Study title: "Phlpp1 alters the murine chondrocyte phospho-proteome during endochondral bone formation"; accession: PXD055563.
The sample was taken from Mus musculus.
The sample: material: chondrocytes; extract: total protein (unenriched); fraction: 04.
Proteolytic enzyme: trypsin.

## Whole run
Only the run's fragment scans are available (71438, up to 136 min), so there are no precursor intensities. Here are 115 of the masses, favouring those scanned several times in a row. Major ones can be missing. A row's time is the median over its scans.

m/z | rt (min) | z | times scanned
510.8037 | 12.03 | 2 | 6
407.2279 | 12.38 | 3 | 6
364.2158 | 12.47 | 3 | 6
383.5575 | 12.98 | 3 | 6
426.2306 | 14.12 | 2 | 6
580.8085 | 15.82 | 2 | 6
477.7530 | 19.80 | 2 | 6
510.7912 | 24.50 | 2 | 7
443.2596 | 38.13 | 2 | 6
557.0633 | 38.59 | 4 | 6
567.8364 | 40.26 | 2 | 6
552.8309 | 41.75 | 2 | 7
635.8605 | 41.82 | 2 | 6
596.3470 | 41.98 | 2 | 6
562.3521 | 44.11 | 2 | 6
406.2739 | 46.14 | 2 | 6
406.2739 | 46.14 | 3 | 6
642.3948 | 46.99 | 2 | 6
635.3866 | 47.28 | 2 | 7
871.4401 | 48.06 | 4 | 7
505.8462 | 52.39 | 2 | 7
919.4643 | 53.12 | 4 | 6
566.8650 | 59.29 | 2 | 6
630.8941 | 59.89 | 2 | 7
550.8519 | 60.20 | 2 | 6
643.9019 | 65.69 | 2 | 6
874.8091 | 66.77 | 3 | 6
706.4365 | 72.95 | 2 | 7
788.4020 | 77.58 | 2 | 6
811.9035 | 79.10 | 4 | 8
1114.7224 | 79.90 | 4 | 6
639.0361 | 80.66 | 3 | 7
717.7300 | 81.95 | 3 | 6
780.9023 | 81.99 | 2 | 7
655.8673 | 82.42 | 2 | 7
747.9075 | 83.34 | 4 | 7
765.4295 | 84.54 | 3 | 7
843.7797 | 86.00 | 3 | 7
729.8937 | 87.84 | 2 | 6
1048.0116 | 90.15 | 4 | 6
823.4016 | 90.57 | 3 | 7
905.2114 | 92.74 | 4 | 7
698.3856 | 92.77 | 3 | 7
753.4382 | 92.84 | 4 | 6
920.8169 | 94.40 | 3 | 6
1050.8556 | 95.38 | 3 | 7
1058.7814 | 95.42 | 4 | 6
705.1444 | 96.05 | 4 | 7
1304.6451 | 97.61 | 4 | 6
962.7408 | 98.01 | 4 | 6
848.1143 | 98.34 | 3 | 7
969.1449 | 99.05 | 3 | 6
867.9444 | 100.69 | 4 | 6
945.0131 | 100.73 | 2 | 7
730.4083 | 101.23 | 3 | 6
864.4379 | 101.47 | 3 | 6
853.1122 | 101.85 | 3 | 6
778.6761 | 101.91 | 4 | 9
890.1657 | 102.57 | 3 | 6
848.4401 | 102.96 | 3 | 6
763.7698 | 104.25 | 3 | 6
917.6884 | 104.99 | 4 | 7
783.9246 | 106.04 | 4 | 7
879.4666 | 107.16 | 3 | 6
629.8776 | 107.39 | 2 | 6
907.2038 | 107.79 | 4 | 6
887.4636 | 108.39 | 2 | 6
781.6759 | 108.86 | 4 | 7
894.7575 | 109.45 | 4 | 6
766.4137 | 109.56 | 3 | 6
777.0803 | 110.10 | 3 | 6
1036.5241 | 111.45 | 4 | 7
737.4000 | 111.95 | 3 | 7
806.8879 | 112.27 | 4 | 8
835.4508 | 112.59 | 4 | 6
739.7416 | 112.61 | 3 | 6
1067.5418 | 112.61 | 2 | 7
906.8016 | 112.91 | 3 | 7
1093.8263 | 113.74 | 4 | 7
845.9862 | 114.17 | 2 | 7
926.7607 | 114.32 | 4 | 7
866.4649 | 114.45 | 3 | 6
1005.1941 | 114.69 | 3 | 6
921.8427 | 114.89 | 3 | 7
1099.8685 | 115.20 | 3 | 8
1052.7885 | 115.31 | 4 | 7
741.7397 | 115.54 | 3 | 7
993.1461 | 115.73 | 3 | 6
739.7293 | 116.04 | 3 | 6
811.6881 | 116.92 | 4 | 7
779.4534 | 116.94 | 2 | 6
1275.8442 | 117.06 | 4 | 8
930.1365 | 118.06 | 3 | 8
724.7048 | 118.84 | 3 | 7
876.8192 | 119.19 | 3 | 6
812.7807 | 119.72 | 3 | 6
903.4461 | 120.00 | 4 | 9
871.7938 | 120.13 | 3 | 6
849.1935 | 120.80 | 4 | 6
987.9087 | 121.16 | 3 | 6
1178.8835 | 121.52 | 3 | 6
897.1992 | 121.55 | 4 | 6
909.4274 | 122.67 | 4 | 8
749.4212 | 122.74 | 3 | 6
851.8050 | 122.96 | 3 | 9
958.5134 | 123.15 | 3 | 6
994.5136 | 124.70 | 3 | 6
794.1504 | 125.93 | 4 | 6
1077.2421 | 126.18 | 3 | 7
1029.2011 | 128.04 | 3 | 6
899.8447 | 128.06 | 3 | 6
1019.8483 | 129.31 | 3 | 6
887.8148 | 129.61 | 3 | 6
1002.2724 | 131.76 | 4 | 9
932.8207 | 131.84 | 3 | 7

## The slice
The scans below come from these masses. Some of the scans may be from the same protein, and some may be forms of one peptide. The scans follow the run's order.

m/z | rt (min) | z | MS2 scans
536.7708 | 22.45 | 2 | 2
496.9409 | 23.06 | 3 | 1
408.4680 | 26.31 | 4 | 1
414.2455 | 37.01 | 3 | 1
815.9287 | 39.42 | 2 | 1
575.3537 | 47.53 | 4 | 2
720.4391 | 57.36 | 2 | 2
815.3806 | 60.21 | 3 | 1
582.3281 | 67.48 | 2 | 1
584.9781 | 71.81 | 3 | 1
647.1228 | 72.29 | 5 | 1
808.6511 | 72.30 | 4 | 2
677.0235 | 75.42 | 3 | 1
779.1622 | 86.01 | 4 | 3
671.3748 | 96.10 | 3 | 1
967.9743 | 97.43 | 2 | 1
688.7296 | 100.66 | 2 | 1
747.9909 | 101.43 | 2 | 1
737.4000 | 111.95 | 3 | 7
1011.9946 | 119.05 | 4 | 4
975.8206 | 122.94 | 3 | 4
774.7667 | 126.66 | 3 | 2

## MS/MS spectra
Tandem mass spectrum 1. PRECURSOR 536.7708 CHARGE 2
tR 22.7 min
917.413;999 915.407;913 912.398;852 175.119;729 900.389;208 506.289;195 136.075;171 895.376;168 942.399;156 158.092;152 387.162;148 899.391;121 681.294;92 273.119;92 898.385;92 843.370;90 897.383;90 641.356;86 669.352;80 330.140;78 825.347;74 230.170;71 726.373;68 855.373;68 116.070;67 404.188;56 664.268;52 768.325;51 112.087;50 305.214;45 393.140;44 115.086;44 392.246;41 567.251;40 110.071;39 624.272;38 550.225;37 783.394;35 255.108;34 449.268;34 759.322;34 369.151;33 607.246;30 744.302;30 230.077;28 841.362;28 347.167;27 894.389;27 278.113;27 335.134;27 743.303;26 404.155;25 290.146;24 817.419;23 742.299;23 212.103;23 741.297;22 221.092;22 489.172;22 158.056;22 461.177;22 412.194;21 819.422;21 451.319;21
Identified fragments: 175.119: y1 | 290.146: y2 | 347.167: y3 | 404.188: y4 | 567.251: y5 | 624.272: y6 | 681.294: y7 | 392.246: b1 | 449.268: b2 | 506.289: b3 | 669.352: b4 | 726.373: b5 | 783.394: b6 | 158.092: y1-NH3 | 273.119: y2-NH3 | 330.140: y3-NH3 | 387.162: y4-NH3 | 550.225: y5-NH3 | 607.246: y6-NH3 | 664.268: y7-NH3 | 641.356: a4 | 230.077: internal GGD | 278.113: internal GGY | 335.134: internal GGYG | 393.140: internal YGGD | 112.087: R-NH3 immonium | 136.075: Y immonium | 305.214: intact tag
Plausible peptides:
- [+304.2071]-SGGYGGDR - 99%

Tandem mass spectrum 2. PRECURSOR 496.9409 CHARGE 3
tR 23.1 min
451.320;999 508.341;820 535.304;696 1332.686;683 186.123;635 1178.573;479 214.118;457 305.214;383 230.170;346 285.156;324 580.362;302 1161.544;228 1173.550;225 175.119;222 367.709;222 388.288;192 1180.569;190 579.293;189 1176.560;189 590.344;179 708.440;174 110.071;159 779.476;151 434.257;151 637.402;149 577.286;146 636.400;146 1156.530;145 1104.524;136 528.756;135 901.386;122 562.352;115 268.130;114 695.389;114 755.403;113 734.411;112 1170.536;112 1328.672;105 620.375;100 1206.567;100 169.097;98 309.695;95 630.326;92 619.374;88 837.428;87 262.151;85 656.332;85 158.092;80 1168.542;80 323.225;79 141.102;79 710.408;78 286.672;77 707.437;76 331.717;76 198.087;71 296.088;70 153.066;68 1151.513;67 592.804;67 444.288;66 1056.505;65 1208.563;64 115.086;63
Identified fragments: 451.320: y1 | 755.403: y4 | 734.411: b4 | 367.709: b4++ | 305.214: intact tag
Plausible peptides:
- [+304.2071]-RTGDGSC[+57.0215]K[+304.2071] - 90%

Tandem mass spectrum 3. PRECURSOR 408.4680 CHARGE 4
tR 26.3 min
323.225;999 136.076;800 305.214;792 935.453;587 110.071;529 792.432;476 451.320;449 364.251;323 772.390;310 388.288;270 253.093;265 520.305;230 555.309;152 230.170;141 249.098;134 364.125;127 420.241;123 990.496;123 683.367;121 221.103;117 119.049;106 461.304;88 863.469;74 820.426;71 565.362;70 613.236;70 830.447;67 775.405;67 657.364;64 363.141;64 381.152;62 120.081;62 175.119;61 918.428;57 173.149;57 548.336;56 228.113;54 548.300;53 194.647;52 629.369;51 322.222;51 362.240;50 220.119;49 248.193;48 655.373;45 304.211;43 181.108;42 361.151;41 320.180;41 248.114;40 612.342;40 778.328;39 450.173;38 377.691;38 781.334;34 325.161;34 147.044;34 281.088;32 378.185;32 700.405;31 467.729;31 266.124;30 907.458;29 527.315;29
Identified fragments: 451.320: y1 | 565.362: y2 | 555.309: b2 | 683.367: b3 | 820.426: b4 | 935.453: b5 | 548.336: y2-NH3 | 918.428: b5-NH3 | 527.315: a2 | 655.373: a3 | 792.432: a4 | 907.458: a5 | 381.152: internal QHD | 110.071: H immonium | 136.076: Y immonium | 305.214: intact tag
Plausible peptides:
- [+304.2071]-YSQHDMNK[+304.2071] - 99%

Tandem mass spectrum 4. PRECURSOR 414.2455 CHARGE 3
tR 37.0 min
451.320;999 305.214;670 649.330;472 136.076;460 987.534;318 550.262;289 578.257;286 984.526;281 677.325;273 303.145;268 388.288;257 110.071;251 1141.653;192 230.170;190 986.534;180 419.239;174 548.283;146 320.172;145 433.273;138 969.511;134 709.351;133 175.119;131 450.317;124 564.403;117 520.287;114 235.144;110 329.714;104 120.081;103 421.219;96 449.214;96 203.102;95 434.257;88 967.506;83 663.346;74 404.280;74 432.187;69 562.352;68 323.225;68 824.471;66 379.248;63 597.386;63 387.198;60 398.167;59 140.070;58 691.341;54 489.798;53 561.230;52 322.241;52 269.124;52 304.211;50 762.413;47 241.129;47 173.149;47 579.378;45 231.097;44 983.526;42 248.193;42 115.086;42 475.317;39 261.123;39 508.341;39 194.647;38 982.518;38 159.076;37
Identified fragments: 451.320: y1 | 564.403: y2 | 489.798: y5++ | 1141.653: y6 | 419.239: b3 | 548.283: b4 | 677.325: b5 | 387.198: b6-NH3++ | 235.144: a2 | 520.287: a4 | 649.330: a5 | 449.214: internal YRE | 578.257: internal YREE | 136.076: Y immonium | 305.214: intact tag
Plausible peptides:
- VYREELK[+304.2071] - 99%

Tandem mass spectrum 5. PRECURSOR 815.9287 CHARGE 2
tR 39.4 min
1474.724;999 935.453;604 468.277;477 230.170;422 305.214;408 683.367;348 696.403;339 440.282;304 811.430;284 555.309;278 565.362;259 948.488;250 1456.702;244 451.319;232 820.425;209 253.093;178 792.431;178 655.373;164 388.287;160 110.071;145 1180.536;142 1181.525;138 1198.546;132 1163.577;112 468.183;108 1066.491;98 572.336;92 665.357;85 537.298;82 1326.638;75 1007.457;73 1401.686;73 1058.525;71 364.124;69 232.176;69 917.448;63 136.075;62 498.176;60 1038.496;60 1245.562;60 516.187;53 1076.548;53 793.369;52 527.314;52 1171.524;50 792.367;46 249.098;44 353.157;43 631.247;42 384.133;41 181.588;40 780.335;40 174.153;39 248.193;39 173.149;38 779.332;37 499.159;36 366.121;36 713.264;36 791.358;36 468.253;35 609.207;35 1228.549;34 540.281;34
Same neutral mass as scan 3, at another charge, but 13 min later. Recurring here: scan 3's b2, b3, b4, b5, y1 and y2.
Identified fragments: 451.319: y1 | 565.362: y2 | 696.403: y3 | 811.430: y4 | 948.488: y5 | 1076.548: y6 | 1163.577: y7 | 468.277: b1 | 555.309: b2 | 683.367: b3 | 820.425: b4 | 935.453: b5 | 1066.491: b6 | 1180.536: b7 | 537.298: b2-H2O | 665.357: b3-H2O | 917.448: b5-H2O | 440.282: a1 | 527.314: a2 | 655.373: a3 | 792.431: a4 | 1038.496: a6 | 253.093: internal HD | 353.157: internal SQH | 384.133: internal HDM | 468.183: internal SQHD | 498.176: internal HDMN | 110.071: H immonium | 136.075: Y immonium | 305.214: intact tag
Plausible peptides:
- [+304.2071]-YSQHDMNK[+304.2071] - 99%

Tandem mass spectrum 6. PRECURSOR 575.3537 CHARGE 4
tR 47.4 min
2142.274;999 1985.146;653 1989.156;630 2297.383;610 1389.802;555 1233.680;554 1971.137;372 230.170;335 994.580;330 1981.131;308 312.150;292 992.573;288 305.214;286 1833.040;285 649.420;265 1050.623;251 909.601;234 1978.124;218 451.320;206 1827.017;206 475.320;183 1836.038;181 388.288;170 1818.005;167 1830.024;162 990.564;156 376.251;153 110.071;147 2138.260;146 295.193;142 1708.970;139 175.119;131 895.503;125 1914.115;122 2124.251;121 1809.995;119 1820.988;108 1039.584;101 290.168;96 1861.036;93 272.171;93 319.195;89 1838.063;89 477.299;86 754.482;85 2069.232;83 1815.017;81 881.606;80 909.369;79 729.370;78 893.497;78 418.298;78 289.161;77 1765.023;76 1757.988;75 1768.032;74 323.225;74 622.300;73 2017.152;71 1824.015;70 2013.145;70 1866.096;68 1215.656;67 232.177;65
Identified fragments: 451.320: y1 | 649.420: y3 | 1050.623: y7 | 1389.802: y10 | 376.251: b1 | 477.299: b2 | 909.601: b3 | 881.606: a3 | 305.214: intact tag
Plausible peptides:
- [+304.2071]-ATK[+304.2071]PLEGSTRPTK[+304.2071] - 90%

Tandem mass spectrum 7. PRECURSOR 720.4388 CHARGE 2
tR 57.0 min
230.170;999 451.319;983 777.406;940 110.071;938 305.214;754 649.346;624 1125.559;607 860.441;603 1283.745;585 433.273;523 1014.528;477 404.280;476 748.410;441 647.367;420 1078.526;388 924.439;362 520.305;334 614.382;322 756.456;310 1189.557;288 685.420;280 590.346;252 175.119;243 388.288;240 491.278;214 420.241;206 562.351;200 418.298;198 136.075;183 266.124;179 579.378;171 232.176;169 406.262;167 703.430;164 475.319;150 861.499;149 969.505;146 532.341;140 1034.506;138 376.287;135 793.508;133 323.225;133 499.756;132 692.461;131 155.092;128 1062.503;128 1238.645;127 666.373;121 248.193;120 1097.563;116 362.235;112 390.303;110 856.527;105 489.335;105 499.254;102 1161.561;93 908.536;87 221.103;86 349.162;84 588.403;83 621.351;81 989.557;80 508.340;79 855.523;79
Identified fragments: 451.319: y1 | 579.378: y2 | 692.461: y3 | 793.508: y4 | 908.536: y5 | 433.273: b1 | 532.341: b2 | 647.367: b3 | 748.410: b4 | 861.499: b5 | 989.557: b6 | 562.351: y2-NH3 | 305.214: intact tag
Plausible peptides:
- [+304.2071]-QVDTLQK[+304.2071] - 99%
Probably mixed in: [+304.2071]-TNEQM[+15.9949]HQLVAAYK[+304.2071], 3+, precursor 719.73. Ions: 520.305: b2 | 614.382: y2 | 649.346: b3 | 685.420: y3 | 756.456: y4 | 777.406: b4 | 855.523: y5 | 924.439: b5 | 1189.557: b7

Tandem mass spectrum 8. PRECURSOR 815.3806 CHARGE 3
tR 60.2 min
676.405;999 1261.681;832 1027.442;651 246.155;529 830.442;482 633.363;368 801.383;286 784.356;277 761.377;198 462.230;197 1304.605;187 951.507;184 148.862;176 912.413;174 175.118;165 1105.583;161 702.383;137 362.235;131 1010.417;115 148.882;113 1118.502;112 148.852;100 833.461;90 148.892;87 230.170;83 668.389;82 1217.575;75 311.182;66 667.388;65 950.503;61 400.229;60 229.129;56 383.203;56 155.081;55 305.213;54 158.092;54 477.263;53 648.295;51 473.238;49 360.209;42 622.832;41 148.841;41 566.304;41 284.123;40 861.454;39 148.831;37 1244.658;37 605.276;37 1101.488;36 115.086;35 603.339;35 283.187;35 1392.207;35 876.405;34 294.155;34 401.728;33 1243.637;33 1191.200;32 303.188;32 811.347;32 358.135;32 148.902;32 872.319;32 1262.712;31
Identified fragments: 175.118: y1 | 246.155: y2 | 462.230: y4 | 648.295: y6 | 761.377: y7 | 876.405: y8 | 1118.502: y10 | 1217.575: y11 | 1304.605: y12 | 362.235: b1 | 477.263: b2 | 633.363: b3 | 784.356: b4 | 912.413: b5 | 1027.442: b6 | 158.092: y1-NH3 | 229.129: y2-NH3 | 1101.488: y10-NH3 | 1010.417: b6-NH3 | 605.276: b8-H2O++ | 358.135: internal NQD | 305.213: intact tag
Plausible peptides:
- [+304.2071]-GDRC[+47.9847]QDLSVNQDLADTDAR - 90%

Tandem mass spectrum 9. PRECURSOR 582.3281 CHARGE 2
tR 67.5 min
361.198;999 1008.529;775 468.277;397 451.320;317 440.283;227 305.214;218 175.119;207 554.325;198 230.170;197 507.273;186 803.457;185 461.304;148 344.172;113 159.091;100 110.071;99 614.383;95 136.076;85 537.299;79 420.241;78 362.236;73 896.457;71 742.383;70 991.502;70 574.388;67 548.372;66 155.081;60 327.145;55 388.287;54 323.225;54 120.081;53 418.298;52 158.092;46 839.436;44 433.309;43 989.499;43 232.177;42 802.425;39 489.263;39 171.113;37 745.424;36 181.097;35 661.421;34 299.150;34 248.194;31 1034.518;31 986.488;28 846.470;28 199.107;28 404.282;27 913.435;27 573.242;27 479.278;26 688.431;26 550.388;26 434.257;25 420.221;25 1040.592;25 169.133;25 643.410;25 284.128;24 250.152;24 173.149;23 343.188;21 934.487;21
Identified fragments: 175.119: y1 | 361.198: y2 | 802.425: y6 | 362.236: b1 | 461.304: b2 | 574.388: b3 | 688.431: b4 | 803.457: b5 | 158.092: y1-NH3 | 343.188: y2-H2O | 344.172: y2-NH3 | 573.242: y4-NH3 | 433.309: a2 | 159.091: W immonium | 305.214: intact tag
Plausible peptides:
- [+304.2071]-GVINDWR - 99%

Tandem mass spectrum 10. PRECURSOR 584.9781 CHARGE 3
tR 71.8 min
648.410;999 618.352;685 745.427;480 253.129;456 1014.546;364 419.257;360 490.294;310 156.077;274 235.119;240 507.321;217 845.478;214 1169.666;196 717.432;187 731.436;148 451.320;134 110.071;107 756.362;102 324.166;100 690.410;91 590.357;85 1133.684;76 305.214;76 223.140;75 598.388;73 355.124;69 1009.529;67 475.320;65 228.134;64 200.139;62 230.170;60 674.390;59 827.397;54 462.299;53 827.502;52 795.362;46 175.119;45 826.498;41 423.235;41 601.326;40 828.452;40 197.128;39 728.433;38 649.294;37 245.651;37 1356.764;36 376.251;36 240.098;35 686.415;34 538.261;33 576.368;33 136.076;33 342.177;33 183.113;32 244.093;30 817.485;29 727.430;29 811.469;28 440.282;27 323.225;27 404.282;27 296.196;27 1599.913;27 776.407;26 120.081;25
Identified fragments: 156.077: y1 | 253.129: y2 | 324.166: y3 | 423.235: y4 | 538.261: y5 | 795.362: y7 | 419.257: b1 | 490.294: b2 | 618.352: b3 | 731.436: b4 | 845.478: b5 | 235.119: y2-H2O | 649.294: y6-NH3 | 601.326: b3-NH3 | 828.452: b5-NH3 | 462.299: a2 | 590.357: a3 | 817.485: a5 | 110.071: H immonium | 305.214: intact tag
Plausible peptides:
- [+304.2071]-NAQLNIEQDVAPH - 99%

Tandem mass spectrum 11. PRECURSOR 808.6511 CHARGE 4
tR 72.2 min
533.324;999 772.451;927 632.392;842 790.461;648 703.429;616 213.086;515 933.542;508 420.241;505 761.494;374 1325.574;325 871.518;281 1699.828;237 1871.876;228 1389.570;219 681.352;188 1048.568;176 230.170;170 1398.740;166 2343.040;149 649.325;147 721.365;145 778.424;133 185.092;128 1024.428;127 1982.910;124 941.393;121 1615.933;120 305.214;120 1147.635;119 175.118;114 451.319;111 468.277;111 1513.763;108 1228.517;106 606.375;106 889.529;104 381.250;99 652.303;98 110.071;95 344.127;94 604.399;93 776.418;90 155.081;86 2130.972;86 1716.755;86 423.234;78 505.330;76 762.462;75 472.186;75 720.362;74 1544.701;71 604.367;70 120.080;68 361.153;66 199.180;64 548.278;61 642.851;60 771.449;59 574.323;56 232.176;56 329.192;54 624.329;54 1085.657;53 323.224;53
Identified fragments: 175.118: y1 | 329.192: y3 | 761.494: y4 | 381.250: y4++ | 933.542: y6 | 1048.568: y7 | 1147.635: y8 | 574.323: y8++ | 642.851: y9++ | 1398.740: y10 | 1513.763: y11 | 548.278: y12+++ | 1699.828: y13 | 1871.876: y15 | 2130.972: y17 | 2343.040: y19 | 420.241: b1 | 533.324: b2 | 632.392: b3 | 703.429: b4 | 790.461: b5 | 889.529: b6 | 1982.910: y16-NH3 | 772.451: b5-H2O | 871.518: b6-H2O | 505.330: a2 | 604.399: a3 | 762.462: a5 | 155.081: internal GP | 185.092: internal PD-CO | 213.086: internal PD | 344.127: internal PDM | 472.186: internal PDMQ | 110.071: H immonium | 305.214: intact tag
Plausible peptides:
- [+304.2071]-DLVASVPDMQGDGEDNHVDGDK[+304.2071]GPR - 99%

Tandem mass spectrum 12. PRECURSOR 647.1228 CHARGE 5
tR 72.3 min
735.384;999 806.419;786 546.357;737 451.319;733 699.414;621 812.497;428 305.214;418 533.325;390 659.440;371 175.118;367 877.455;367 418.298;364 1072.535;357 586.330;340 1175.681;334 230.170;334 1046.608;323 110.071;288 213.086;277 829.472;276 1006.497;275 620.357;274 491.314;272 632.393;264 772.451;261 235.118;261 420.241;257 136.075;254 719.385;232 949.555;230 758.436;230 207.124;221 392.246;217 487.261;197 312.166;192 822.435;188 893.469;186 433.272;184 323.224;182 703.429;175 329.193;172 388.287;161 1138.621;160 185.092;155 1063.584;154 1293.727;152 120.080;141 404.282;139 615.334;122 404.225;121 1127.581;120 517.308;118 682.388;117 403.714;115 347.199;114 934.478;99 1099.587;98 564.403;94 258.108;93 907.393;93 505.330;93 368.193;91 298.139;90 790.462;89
Same neutral mass as scan 11, at another charge and at about the same time. Shared peaks include that scan's b1, b2, b3, b4, b5, y1 and y3.
Identified fragments: 175.118: y1 | 329.193: y3 | 420.241: b1 | 533.325: b2 | 632.393: b3 | 703.429: b4 | 790.462: b5 | 312.166: y3-NH3 | 772.451: b5-H2O | 392.246: a1 | 505.330: a2 | 110.071: H immonium | 305.214: intact tag
Plausible peptides:
- [+304.2071]-DLVASVPDMQGDGEDNHVDGDK[+304.2071]GPR - 90%
Probably mixed in: [+304.2071]-LQM[+15.9949]EAPHIIVGTPGR, 3+, precursor 647.03. Ions: 487.261: y5 | 546.357: b2 | 586.330: y6 | 699.414: y7 | 812.497: y8 | 822.435: b4 | 893.469: b5 | 949.555: y9 | 1046.608: y10 | 1127.581: b7

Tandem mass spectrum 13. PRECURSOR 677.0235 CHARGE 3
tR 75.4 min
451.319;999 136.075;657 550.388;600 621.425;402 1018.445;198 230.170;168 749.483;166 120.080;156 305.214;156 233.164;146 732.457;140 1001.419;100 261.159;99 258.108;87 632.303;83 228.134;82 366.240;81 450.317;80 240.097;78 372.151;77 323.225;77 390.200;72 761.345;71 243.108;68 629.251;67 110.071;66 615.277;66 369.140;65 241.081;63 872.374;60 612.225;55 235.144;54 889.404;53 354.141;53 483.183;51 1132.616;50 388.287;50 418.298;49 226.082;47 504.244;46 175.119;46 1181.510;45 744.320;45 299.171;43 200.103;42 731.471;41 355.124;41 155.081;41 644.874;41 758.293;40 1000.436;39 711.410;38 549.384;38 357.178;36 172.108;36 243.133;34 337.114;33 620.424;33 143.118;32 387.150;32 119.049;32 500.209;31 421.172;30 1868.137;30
Identified fragments: 451.319: y1 | 550.388: y2 | 621.425: y3 | 749.483: y4 | 261.159: b2 | 390.200: b3 | 504.244: b4 | 632.303: b5 | 761.345: b6 | 889.404: b7 | 1018.445: b8 | 1181.510: b9 | 731.471: y4-H2O | 732.457: y4-NH3 | 615.277: b5-NH3 | 744.320: b6-NH3 | 872.374: b7-NH3 | 1000.436: b8-H2O | 1001.419: b8-NH3 | 233.164: a2 | 172.108: internal QA-CO | 200.103: internal QA | 228.134: internal VQ | 240.097: internal QE-H2O | 243.108: internal NQ | 243.133: internal LE | 258.108: internal QE | 299.171: internal VQA | 354.141: internal ENQ-H2O | 357.178: internal LEN | 369.140: internal EQE-H2O | 372.151: internal ENQ | 387.150: internal EQE | 421.172: internal QEY | 500.209: internal NQEQ | 120.080: F immonium | 136.075: Y immonium | 305.214: intact tag
Plausible peptides:
- FLENQEQEYVQAVK[+304.2071] - 99%

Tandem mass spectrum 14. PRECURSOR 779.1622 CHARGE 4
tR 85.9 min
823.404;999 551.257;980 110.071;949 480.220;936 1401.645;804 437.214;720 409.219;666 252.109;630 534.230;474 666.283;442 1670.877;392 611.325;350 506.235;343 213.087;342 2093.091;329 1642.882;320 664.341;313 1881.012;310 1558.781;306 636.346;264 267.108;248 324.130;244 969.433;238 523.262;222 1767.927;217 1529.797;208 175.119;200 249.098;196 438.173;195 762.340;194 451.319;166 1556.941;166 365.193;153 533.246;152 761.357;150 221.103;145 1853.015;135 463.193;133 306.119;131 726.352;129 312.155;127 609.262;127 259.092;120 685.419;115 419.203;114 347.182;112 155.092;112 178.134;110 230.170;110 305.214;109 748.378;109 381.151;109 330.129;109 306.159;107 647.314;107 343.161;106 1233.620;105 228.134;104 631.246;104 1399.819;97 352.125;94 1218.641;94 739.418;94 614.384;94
Identified fragments: 175.119: y1 | 611.325: y5 | 726.352: y6 | 823.404: y7 | 1233.620: y11 | 748.378: b4 | 1218.641: b8 | 1670.877: b12 | 1767.927: b13 | 1881.012: b14 | 2093.091: b16 | 1642.882: a12 | 1853.015: a14 | 312.155: internal PDV | 437.214: internal GELH | 110.071: H immonium | 305.214: intact tag
Plausible peptides:
- [+304.2071]-AQDELSNRPQNLPLPDVVPDGELHR - 90%

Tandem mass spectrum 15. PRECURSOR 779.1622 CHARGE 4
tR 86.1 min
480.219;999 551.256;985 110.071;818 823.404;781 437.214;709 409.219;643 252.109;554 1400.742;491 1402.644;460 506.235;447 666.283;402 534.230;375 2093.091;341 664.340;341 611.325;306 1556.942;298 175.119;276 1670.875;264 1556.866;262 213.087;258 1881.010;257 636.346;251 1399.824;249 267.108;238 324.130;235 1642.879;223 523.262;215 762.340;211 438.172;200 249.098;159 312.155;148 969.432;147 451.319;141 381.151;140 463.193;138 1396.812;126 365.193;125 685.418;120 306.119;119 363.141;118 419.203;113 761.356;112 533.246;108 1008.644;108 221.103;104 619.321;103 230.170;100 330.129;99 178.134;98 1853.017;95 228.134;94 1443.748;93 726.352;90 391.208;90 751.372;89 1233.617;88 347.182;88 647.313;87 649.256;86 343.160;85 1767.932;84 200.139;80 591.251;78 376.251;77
The same precursor as scan 14 and at about the same time. Shared peaks include that scan's b13, b14, b16, y1, y5, y6, y7 and y11.
Identified fragments: 175.119: y1 | 611.325: y5 | 726.352: y6 | 823.404: y7 | 1233.617: y11 | 376.251: b1 | 1443.748: b10 | 1670.875: b12 | 1767.932: b13 | 1881.010: b14 | 2093.091: b16 | 1642.879: a12 | 1853.017: a14 | 312.155: internal PDV | 437.214: internal GELH | 110.071: H immonium
Plausible peptides:
- [+304.2071]-AQDELSNRPQNLPLPDVVPDGELHR - 90%

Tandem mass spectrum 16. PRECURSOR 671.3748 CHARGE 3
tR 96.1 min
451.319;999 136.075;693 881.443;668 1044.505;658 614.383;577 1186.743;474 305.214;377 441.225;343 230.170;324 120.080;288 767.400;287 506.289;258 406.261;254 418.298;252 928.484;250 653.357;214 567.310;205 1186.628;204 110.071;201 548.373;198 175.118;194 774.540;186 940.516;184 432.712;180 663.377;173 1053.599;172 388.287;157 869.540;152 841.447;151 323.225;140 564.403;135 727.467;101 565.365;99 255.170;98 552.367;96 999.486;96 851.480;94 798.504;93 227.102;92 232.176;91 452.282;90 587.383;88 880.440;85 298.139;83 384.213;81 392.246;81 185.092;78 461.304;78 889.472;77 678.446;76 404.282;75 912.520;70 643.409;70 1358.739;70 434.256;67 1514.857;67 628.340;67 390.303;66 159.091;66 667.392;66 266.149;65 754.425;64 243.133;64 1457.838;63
Identified fragments: 451.319: y1 | 614.383: y2 | 727.467: y3 | 798.504: y4 | 869.540: y5 | 392.246: b1 | 506.289: b2 | 653.357: b3 | 767.400: b4 | 881.443: b5 | 1044.505: b6 | 120.080: F immonium | 136.075: Y immonium | 305.214: intact tag
Plausible peptides:
- [+304.2071]-SNFNNYVAAIYK[+304.2071] - 99%

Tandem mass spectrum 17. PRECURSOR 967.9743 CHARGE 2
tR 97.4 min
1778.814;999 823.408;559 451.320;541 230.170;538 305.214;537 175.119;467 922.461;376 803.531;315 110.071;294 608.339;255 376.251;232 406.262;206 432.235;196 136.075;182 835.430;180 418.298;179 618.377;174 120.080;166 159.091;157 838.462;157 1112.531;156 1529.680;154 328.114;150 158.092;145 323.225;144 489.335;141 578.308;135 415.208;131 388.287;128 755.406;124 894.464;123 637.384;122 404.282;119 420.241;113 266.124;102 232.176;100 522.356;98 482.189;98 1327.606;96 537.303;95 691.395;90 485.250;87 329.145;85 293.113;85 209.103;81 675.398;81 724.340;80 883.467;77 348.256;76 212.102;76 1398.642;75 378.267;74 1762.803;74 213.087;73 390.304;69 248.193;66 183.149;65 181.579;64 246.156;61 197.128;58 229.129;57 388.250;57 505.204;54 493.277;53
Identified fragments: 175.119: y1 | 246.156: y2 | 432.235: y3 | 724.340: y5 | 823.408: y6 | 1327.606: y10 | 1398.642: y11 | 1529.680: y12 | 406.262: b1 | 537.303: b2 | 608.339: b3 | 755.406: b4 | 883.467: b5 | 1112.531: b7 | 158.092: y1-NH3 | 229.129: y2-NH3 | 415.208: y3-NH3 | 378.267: a1 | 329.145: internal NDV | 505.204: internal FQND | 120.080: F immonium | 136.075: Y immonium | 159.091: W immonium | 305.214: intact tag
Plausible peptides:
- [+304.2071]-TMAFQNDVYEWAR - 99%

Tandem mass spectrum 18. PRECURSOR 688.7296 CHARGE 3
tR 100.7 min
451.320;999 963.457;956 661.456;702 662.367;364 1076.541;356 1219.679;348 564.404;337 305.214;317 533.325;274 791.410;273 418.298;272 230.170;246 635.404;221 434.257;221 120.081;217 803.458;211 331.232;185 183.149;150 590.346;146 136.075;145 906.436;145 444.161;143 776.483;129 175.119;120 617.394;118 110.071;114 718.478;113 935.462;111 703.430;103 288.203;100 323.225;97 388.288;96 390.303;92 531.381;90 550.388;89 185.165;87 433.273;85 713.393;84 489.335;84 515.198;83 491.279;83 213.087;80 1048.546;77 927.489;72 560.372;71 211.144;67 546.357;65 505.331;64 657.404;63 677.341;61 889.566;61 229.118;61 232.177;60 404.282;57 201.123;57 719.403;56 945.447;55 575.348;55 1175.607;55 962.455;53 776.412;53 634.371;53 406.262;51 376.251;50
Identified fragments: 451.320: y1 | 564.404: y2 | 661.456: y3 | 331.232: y3++ | 776.483: y4 | 889.566: y5 | 434.257: b1 | 533.325: b2 | 662.367: b3 | 791.410: b4 | 906.436: b5 | 963.457: b6 | 1076.541: b7 | 1175.607: b8 | 945.447: b6-H2O | 406.262: a1 | 505.331: a2 | 634.371: a3 | 935.462: a6 | 1048.546: a7 | 183.149: internal PL-CO | 201.123: internal VE-CO | 211.144: internal PL | 213.087: internal DP | 229.118: internal VE | 305.214: intact tag
Plausible peptides:
- [+304.2071]-EVEEN[+0.9840]GIVLDPLK[+304.2071] - 99%

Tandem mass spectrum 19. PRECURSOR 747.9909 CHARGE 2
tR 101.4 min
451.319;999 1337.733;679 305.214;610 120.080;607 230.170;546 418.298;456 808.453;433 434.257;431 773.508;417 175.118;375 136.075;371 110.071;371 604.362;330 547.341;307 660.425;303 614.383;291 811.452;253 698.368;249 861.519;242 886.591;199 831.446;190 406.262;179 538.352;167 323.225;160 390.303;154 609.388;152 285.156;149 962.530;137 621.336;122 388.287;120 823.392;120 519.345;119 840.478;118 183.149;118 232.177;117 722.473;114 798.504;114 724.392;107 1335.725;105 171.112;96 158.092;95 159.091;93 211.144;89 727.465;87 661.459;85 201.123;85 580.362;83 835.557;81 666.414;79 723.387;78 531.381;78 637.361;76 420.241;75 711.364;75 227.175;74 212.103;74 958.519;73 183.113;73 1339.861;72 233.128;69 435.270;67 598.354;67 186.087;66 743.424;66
Identified fragments: 451.319: y1 | 538.352: y2 | 609.388: y3 | 722.473: y4 | 835.557: y5 | 434.257: b1 | 547.341: b2 | 660.425: b3 | 773.508: b4 | 886.591: b5 | 406.262: a1 | 519.345: a2 | 305.214: intact tag
Plausible peptides:
- [+304.2071]-EILLIASK[+304.2071] - 99%

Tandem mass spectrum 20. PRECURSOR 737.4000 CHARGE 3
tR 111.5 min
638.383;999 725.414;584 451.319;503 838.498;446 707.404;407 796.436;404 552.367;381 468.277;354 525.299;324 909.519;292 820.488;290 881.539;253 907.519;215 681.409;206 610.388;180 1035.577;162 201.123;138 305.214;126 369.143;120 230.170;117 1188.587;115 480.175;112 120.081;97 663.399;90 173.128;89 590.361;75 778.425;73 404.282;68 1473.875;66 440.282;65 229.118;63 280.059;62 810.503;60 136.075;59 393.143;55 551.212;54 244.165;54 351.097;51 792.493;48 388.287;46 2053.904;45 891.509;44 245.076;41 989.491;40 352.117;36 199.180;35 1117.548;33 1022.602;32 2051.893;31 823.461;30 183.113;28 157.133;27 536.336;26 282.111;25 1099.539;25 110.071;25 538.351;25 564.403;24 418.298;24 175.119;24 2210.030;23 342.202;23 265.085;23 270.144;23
Identified fragments: 451.319: y1 | 552.367: y2 | 681.409: y3 | 796.436: y4 | 909.519: y5 | 1022.602: y6 | 468.277: b1 | 525.299: b2 | 638.383: b3 | 725.414: b4 | 838.498: b5 | 989.491: b6 | 1117.548: b7 | 1188.587: b8 | 663.399: y3-H2O | 778.425: y4-H2O | 891.509: y5-H2O | 707.404: b4-H2O | 820.488: b5-H2O | 1099.539: b7-H2O | 440.282: a1 | 610.388: a3 | 810.503: a5 | 173.128: internal IS-CO | 183.113: internal IS-H2O | 201.123: internal IS | 229.118: internal LD | 245.076: internal DE | 265.085: internal LC[+47.9847] | 280.059: internal C[+47.9847]Q | 342.202: internal ILD | 351.097: internal C[+47.9847]QA | 352.117: internal SLC[+47.9847] | 393.143: internal LC[+47.9847]Q | 480.175: internal SLC[+47.9847]Q | 136.075: Y immonium | 305.214: intact tag
Plausible peptides:
- [+304.2071]-YGISLC[+47.9847]QAILDETK[+304.2071] - 90%

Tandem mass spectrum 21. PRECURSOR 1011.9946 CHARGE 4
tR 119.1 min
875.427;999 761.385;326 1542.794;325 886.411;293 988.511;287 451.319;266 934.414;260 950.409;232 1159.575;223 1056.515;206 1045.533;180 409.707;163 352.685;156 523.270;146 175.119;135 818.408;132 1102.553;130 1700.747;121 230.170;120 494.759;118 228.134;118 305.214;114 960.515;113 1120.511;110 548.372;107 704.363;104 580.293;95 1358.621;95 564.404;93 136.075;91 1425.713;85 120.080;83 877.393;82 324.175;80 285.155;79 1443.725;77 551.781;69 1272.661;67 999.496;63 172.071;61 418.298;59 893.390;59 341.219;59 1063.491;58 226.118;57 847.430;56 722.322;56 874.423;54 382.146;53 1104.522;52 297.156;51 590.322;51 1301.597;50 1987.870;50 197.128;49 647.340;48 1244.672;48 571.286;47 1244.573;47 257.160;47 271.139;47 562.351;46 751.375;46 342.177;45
Identified fragments: 175.119: y1 | 590.322: y4 | 704.363: y5 | 352.685: y5++ | 418.298: b1 | 257.160: y2-NH3 | 120.080: F immonium | 305.214: intact tag
Plausible peptides:
- [+304.2071]-IPALTENDPETWIVC[+57.0215]NFSVDHDSAPLN[+0.9840]NRC[+57.0215]VR - 25%
- [+304.2071]-IPALTEN[+0.9840]DPETWIVC[+57.0215]NFSVDHDSAPLNNRC[+57.0215]VR - 15%
- [+304.2071]-IPALTENDPETWIVC[+57.0215]N[+0.9840]FSVDHDSAPLNNRC[+57.0215]VR - 10%
- [+304.2071]-IPALTENDPETWIVC[+57.0215]NFSVDHDSAPLNNRC[+57.0215]VR at M+1 - 5%

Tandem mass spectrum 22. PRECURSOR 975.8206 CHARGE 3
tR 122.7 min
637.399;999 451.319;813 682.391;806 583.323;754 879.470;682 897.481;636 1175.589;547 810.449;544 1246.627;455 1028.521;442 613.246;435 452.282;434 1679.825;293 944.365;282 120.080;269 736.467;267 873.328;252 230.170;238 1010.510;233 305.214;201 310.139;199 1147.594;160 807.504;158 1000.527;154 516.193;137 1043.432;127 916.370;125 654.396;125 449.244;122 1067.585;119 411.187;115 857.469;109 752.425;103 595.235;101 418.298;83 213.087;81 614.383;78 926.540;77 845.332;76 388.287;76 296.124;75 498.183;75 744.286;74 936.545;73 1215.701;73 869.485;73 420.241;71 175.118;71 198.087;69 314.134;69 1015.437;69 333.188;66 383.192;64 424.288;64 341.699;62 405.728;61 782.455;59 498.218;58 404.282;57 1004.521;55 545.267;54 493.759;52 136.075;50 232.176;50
Identified fragments: 451.319: y1 | 637.399: y2 | 736.467: y3 | 807.504: y4 | 936.545: y5 | 1067.585: y6 | 1679.825: y12 | 452.282: b1 | 583.323: b2 | 682.391: b3 | 810.449: b4 | 897.481: b5 | 1028.521: b6 | 1175.589: b7 | 1246.627: b8 | 879.470: b5-H2O | 1010.510: b6-H2O | 424.288: a1 | 654.396: a3 | 782.455: a4 | 869.485: a5 | 1000.527: a6 | 1147.594: a7 | 213.087: internal PD | 296.124: internal PDT-H2O | 310.139: internal PPD | 314.134: internal PDT | 411.187: internal PPDT | 498.218: internal PPDTS | 516.193: internal PDTSD | 613.246: internal PPDTSD | 120.080: F immonium | 305.214: intact tag
Plausible peptides:
- [+304.2071]-FMVQSMFAPPDTSDMEAVWK[+304.2071] - 99%

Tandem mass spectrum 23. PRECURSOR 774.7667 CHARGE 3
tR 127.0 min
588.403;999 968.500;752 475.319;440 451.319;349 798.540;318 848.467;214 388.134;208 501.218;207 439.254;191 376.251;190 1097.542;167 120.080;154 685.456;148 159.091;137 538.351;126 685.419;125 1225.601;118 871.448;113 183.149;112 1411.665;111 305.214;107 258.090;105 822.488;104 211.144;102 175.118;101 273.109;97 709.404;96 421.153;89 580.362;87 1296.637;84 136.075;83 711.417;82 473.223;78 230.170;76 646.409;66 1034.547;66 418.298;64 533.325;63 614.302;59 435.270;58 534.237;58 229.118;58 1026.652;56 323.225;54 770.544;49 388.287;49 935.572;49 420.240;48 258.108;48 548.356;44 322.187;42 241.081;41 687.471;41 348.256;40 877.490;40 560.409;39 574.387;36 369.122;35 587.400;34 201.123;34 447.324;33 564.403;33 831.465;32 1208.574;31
Identified fragments: 175.118: y1 | 322.187: y2 | 435.270: y3 | 548.356: y4 | 711.417: y5 | 871.448: y6 | 968.500: y7 | 1097.542: y8 | 1225.601: y9 | 1296.637: y10 | 1411.665: y11 | 376.251: b1 | 475.319: b2 | 588.403: b3 | 685.456: b4 | 798.540: b5 | 1026.652: b7 | 1208.574: y9-NH3 | 348.256: a1 | 447.324: a2 | 560.409: a3 | 770.544: a5 | 183.149: internal LP-CO | 201.123: internal LD-CO | 211.144: internal LP | 229.118: internal LD | 258.090: internal PC[+57.0215] | 258.108: internal QE | 421.153: internal PC[+57.0215]Y | 439.254: internal PLLD | 534.237: internal PC[+57.0215]YL | 120.080: F immonium | 136.075: Y immonium | 305.214: intact tag
Plausible peptides:
- [+304.2071]-AVLPLLDAQEPC[+57.0215]YLLFR - 99%

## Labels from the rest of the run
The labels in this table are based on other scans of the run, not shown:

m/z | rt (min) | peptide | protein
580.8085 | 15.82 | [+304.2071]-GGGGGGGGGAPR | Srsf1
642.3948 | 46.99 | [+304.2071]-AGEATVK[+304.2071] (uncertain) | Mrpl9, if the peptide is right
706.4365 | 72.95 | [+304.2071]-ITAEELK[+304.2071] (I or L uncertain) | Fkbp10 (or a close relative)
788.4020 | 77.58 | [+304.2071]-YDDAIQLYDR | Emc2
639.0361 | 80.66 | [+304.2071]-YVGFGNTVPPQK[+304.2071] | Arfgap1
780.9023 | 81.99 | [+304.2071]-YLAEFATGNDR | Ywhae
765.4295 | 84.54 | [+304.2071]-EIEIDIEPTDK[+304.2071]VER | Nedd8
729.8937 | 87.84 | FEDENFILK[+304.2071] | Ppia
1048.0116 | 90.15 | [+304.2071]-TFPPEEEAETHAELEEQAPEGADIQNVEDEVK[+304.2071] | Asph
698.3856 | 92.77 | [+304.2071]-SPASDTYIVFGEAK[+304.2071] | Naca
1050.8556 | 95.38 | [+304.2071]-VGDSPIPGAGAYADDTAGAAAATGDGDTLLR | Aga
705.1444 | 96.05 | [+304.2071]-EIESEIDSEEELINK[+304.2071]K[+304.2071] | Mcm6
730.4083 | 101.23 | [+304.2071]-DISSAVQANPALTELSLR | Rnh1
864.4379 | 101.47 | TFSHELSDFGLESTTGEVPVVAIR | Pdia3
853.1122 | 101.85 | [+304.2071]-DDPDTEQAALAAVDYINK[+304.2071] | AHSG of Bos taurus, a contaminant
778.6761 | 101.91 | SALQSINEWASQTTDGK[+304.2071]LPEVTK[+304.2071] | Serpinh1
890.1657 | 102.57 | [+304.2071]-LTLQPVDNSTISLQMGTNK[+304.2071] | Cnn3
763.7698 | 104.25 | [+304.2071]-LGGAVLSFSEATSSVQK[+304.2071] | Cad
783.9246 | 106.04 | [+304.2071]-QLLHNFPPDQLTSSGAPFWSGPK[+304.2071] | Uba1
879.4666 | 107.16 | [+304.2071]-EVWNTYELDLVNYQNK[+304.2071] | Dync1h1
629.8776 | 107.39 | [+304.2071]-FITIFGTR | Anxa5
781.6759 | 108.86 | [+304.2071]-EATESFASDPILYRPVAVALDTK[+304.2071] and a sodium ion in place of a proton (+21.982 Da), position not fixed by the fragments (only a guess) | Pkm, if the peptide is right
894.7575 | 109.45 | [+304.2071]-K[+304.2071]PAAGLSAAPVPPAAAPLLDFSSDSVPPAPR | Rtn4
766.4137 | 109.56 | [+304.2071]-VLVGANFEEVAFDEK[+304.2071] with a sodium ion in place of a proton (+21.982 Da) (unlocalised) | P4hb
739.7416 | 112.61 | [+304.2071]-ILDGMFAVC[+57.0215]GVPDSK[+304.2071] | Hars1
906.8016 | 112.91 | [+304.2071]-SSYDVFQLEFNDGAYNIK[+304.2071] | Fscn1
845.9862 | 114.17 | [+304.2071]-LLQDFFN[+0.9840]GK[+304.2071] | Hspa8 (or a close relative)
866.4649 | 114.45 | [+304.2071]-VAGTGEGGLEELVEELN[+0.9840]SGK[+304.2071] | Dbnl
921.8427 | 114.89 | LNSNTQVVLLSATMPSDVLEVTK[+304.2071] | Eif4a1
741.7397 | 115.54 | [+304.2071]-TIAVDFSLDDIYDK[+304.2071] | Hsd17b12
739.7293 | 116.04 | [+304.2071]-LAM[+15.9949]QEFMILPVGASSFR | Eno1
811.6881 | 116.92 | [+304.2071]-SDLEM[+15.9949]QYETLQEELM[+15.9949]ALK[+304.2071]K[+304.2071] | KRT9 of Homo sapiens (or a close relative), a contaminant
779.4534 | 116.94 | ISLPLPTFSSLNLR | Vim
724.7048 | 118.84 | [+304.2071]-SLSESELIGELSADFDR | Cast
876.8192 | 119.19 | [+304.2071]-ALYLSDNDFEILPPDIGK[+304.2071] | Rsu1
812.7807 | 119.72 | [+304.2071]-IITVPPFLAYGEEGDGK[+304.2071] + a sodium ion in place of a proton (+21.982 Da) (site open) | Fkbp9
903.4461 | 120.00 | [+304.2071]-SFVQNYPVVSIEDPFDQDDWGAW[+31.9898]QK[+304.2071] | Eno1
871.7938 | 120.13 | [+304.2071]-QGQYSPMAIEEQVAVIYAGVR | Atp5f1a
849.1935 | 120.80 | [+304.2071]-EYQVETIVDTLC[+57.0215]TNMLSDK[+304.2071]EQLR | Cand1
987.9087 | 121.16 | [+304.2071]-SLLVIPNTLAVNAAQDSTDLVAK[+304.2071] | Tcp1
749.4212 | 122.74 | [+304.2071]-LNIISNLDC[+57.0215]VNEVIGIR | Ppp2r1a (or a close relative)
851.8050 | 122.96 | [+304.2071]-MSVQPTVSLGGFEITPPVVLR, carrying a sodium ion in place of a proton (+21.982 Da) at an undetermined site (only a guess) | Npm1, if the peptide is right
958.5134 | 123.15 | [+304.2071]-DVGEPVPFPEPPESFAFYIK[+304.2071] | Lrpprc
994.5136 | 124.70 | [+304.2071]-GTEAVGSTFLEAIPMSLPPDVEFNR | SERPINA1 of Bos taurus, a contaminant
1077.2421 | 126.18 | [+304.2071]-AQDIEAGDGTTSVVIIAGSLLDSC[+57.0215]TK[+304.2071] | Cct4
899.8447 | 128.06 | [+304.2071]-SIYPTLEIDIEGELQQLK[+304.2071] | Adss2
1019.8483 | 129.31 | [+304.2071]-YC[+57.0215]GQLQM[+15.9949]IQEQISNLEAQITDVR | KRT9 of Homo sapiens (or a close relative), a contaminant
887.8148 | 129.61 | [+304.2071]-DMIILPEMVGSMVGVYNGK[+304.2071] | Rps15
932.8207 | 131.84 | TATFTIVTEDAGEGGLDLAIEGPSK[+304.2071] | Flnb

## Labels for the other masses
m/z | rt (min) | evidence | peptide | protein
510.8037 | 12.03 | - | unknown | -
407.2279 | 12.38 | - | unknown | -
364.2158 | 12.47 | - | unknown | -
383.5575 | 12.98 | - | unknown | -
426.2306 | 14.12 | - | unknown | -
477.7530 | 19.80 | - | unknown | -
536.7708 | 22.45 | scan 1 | [+304.2071]-SGGYGGDR | Taf15
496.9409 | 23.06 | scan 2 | [+304.2071]-RTGDGSC[+57.0215]K[+304.2071] | Scd2
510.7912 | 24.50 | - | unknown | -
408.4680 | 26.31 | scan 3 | [+304.2071]-YSQHDMNK[+304.2071] | Anxa1
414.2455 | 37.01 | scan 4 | VYREELK[+304.2071] | Anxa1
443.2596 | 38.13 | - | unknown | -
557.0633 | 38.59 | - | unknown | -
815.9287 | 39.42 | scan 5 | [+304.2071]-YSQHDMNK[+304.2071] | Anxa1
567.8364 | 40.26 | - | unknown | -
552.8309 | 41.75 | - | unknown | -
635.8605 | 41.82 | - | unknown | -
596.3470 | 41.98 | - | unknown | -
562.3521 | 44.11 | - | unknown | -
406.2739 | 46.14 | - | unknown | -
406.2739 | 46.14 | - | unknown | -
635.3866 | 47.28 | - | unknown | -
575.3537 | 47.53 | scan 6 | [+304.2071]-ATK[+304.2071]PLEGSTRPTK[+304.2071] | Aebp1
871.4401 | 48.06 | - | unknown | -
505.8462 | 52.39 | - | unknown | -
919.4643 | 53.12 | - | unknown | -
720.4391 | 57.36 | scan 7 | [+304.2071]-QVDTLQK[+304.2071] | Cert1
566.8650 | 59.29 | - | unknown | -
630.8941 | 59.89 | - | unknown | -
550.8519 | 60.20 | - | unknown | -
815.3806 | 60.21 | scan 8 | [+304.2071]-GDRC[+47.9847]QDLSVNQDLADTDAR | Anxa1
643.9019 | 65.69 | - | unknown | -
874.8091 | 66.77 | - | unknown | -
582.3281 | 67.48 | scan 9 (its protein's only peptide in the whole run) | [+304.2071]-GVINDWR | Pdcl (or a close relative) (rests on one peptide)
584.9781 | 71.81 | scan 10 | [+304.2071]-NAQLNIEQDVAPH | Nampt
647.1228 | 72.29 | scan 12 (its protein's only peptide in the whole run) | [+304.2071]-DLVASVPDMQGDGEDNHVDGDK[+304.2071]GPR | Drap1 (rests on one peptide)
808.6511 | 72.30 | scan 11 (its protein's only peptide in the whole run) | [+304.2071]-DLVASVPDMQGDGEDNHVDGDK[+304.2071]GPR | Drap1 (rests on one peptide)
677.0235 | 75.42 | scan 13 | FLENQEQEYVQAVK[+304.2071] | Anxa1
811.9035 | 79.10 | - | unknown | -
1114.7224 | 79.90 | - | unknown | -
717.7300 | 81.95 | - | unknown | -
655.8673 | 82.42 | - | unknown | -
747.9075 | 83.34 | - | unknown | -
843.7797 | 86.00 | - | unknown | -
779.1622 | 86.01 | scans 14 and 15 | [+304.2071]-AQDELSNRPQNLPLPDVVPDGELHR | Ube2j2
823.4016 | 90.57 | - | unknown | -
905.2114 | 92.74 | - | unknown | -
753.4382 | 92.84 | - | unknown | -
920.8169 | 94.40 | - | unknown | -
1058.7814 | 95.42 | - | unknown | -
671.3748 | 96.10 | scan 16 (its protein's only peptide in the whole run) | [+304.2071]-SNFNNYVAAIYK[+304.2071] | Plpp2 (rests on one peptide)
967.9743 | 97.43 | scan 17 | [+304.2071]-TMAFQNDVYEWAR | Scd2 (or a close relative)
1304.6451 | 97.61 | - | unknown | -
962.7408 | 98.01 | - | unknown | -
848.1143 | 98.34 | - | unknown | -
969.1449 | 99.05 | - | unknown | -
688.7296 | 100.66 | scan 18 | [+304.2071]-EVEEN[+0.9840]GIVLDPLK[+304.2071] | Cert1
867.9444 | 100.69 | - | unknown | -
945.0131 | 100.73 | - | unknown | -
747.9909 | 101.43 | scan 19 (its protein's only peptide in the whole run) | [+304.2071]-EILLIASK[+304.2071] | Spty2d1 (rests on one peptide)
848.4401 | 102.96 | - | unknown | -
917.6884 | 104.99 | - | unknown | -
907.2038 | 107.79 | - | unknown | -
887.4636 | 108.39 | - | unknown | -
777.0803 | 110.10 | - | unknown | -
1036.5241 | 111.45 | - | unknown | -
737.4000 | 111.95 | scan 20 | [+304.2071]-YGISLC[+47.9847]QAILDETK[+304.2071] | Anxa1
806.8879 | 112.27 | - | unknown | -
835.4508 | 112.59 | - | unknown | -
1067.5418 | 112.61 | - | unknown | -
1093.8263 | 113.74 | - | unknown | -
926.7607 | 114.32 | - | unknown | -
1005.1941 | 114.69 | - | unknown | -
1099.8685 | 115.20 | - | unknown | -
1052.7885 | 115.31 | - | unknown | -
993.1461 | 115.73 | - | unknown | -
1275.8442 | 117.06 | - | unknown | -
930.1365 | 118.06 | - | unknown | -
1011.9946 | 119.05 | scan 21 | [+304.2071]-IPALTENDPETWIVC[+57.0215]NFSVDHDSAPLN[+0.9840]NRC[+57.0215]VR (only a guess) | Cert1, if the peptide is right
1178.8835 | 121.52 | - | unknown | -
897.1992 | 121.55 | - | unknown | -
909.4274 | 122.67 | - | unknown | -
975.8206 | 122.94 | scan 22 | [+304.2071]-FMVQSMFAPPDTSDMEAVWK[+304.2071] | Vapb
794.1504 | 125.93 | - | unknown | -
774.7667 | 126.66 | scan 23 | [+304.2071]-AVLPLLDAQEPC[+57.0215]YLLFR | Twf2
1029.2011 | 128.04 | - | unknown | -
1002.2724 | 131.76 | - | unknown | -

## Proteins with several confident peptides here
- Scans 2 and 17: 2 peptides of Stearoyl-CoA desaturase 2 (Scd2, P13011). These scans cover residues 142-154 and 349-356 of its 358 residues. 1 of the peptides could also come from a close relative.
- Scans 3, 4, 5, 8, 13 and 20: 5 peptides of Annexin A1 (Anxa1, P10107). These scans cover residues 13-26, 155-161, 186-204, 243-250 and 319-332 of its 346 residues.
- Scans 7 and 18: 2 peptides of Ceramide transfer protein (Cert1, Q9EQG9). These scans cover residues 174-180 and 433-445 of its 624 residues. Scan 21 may belong here too.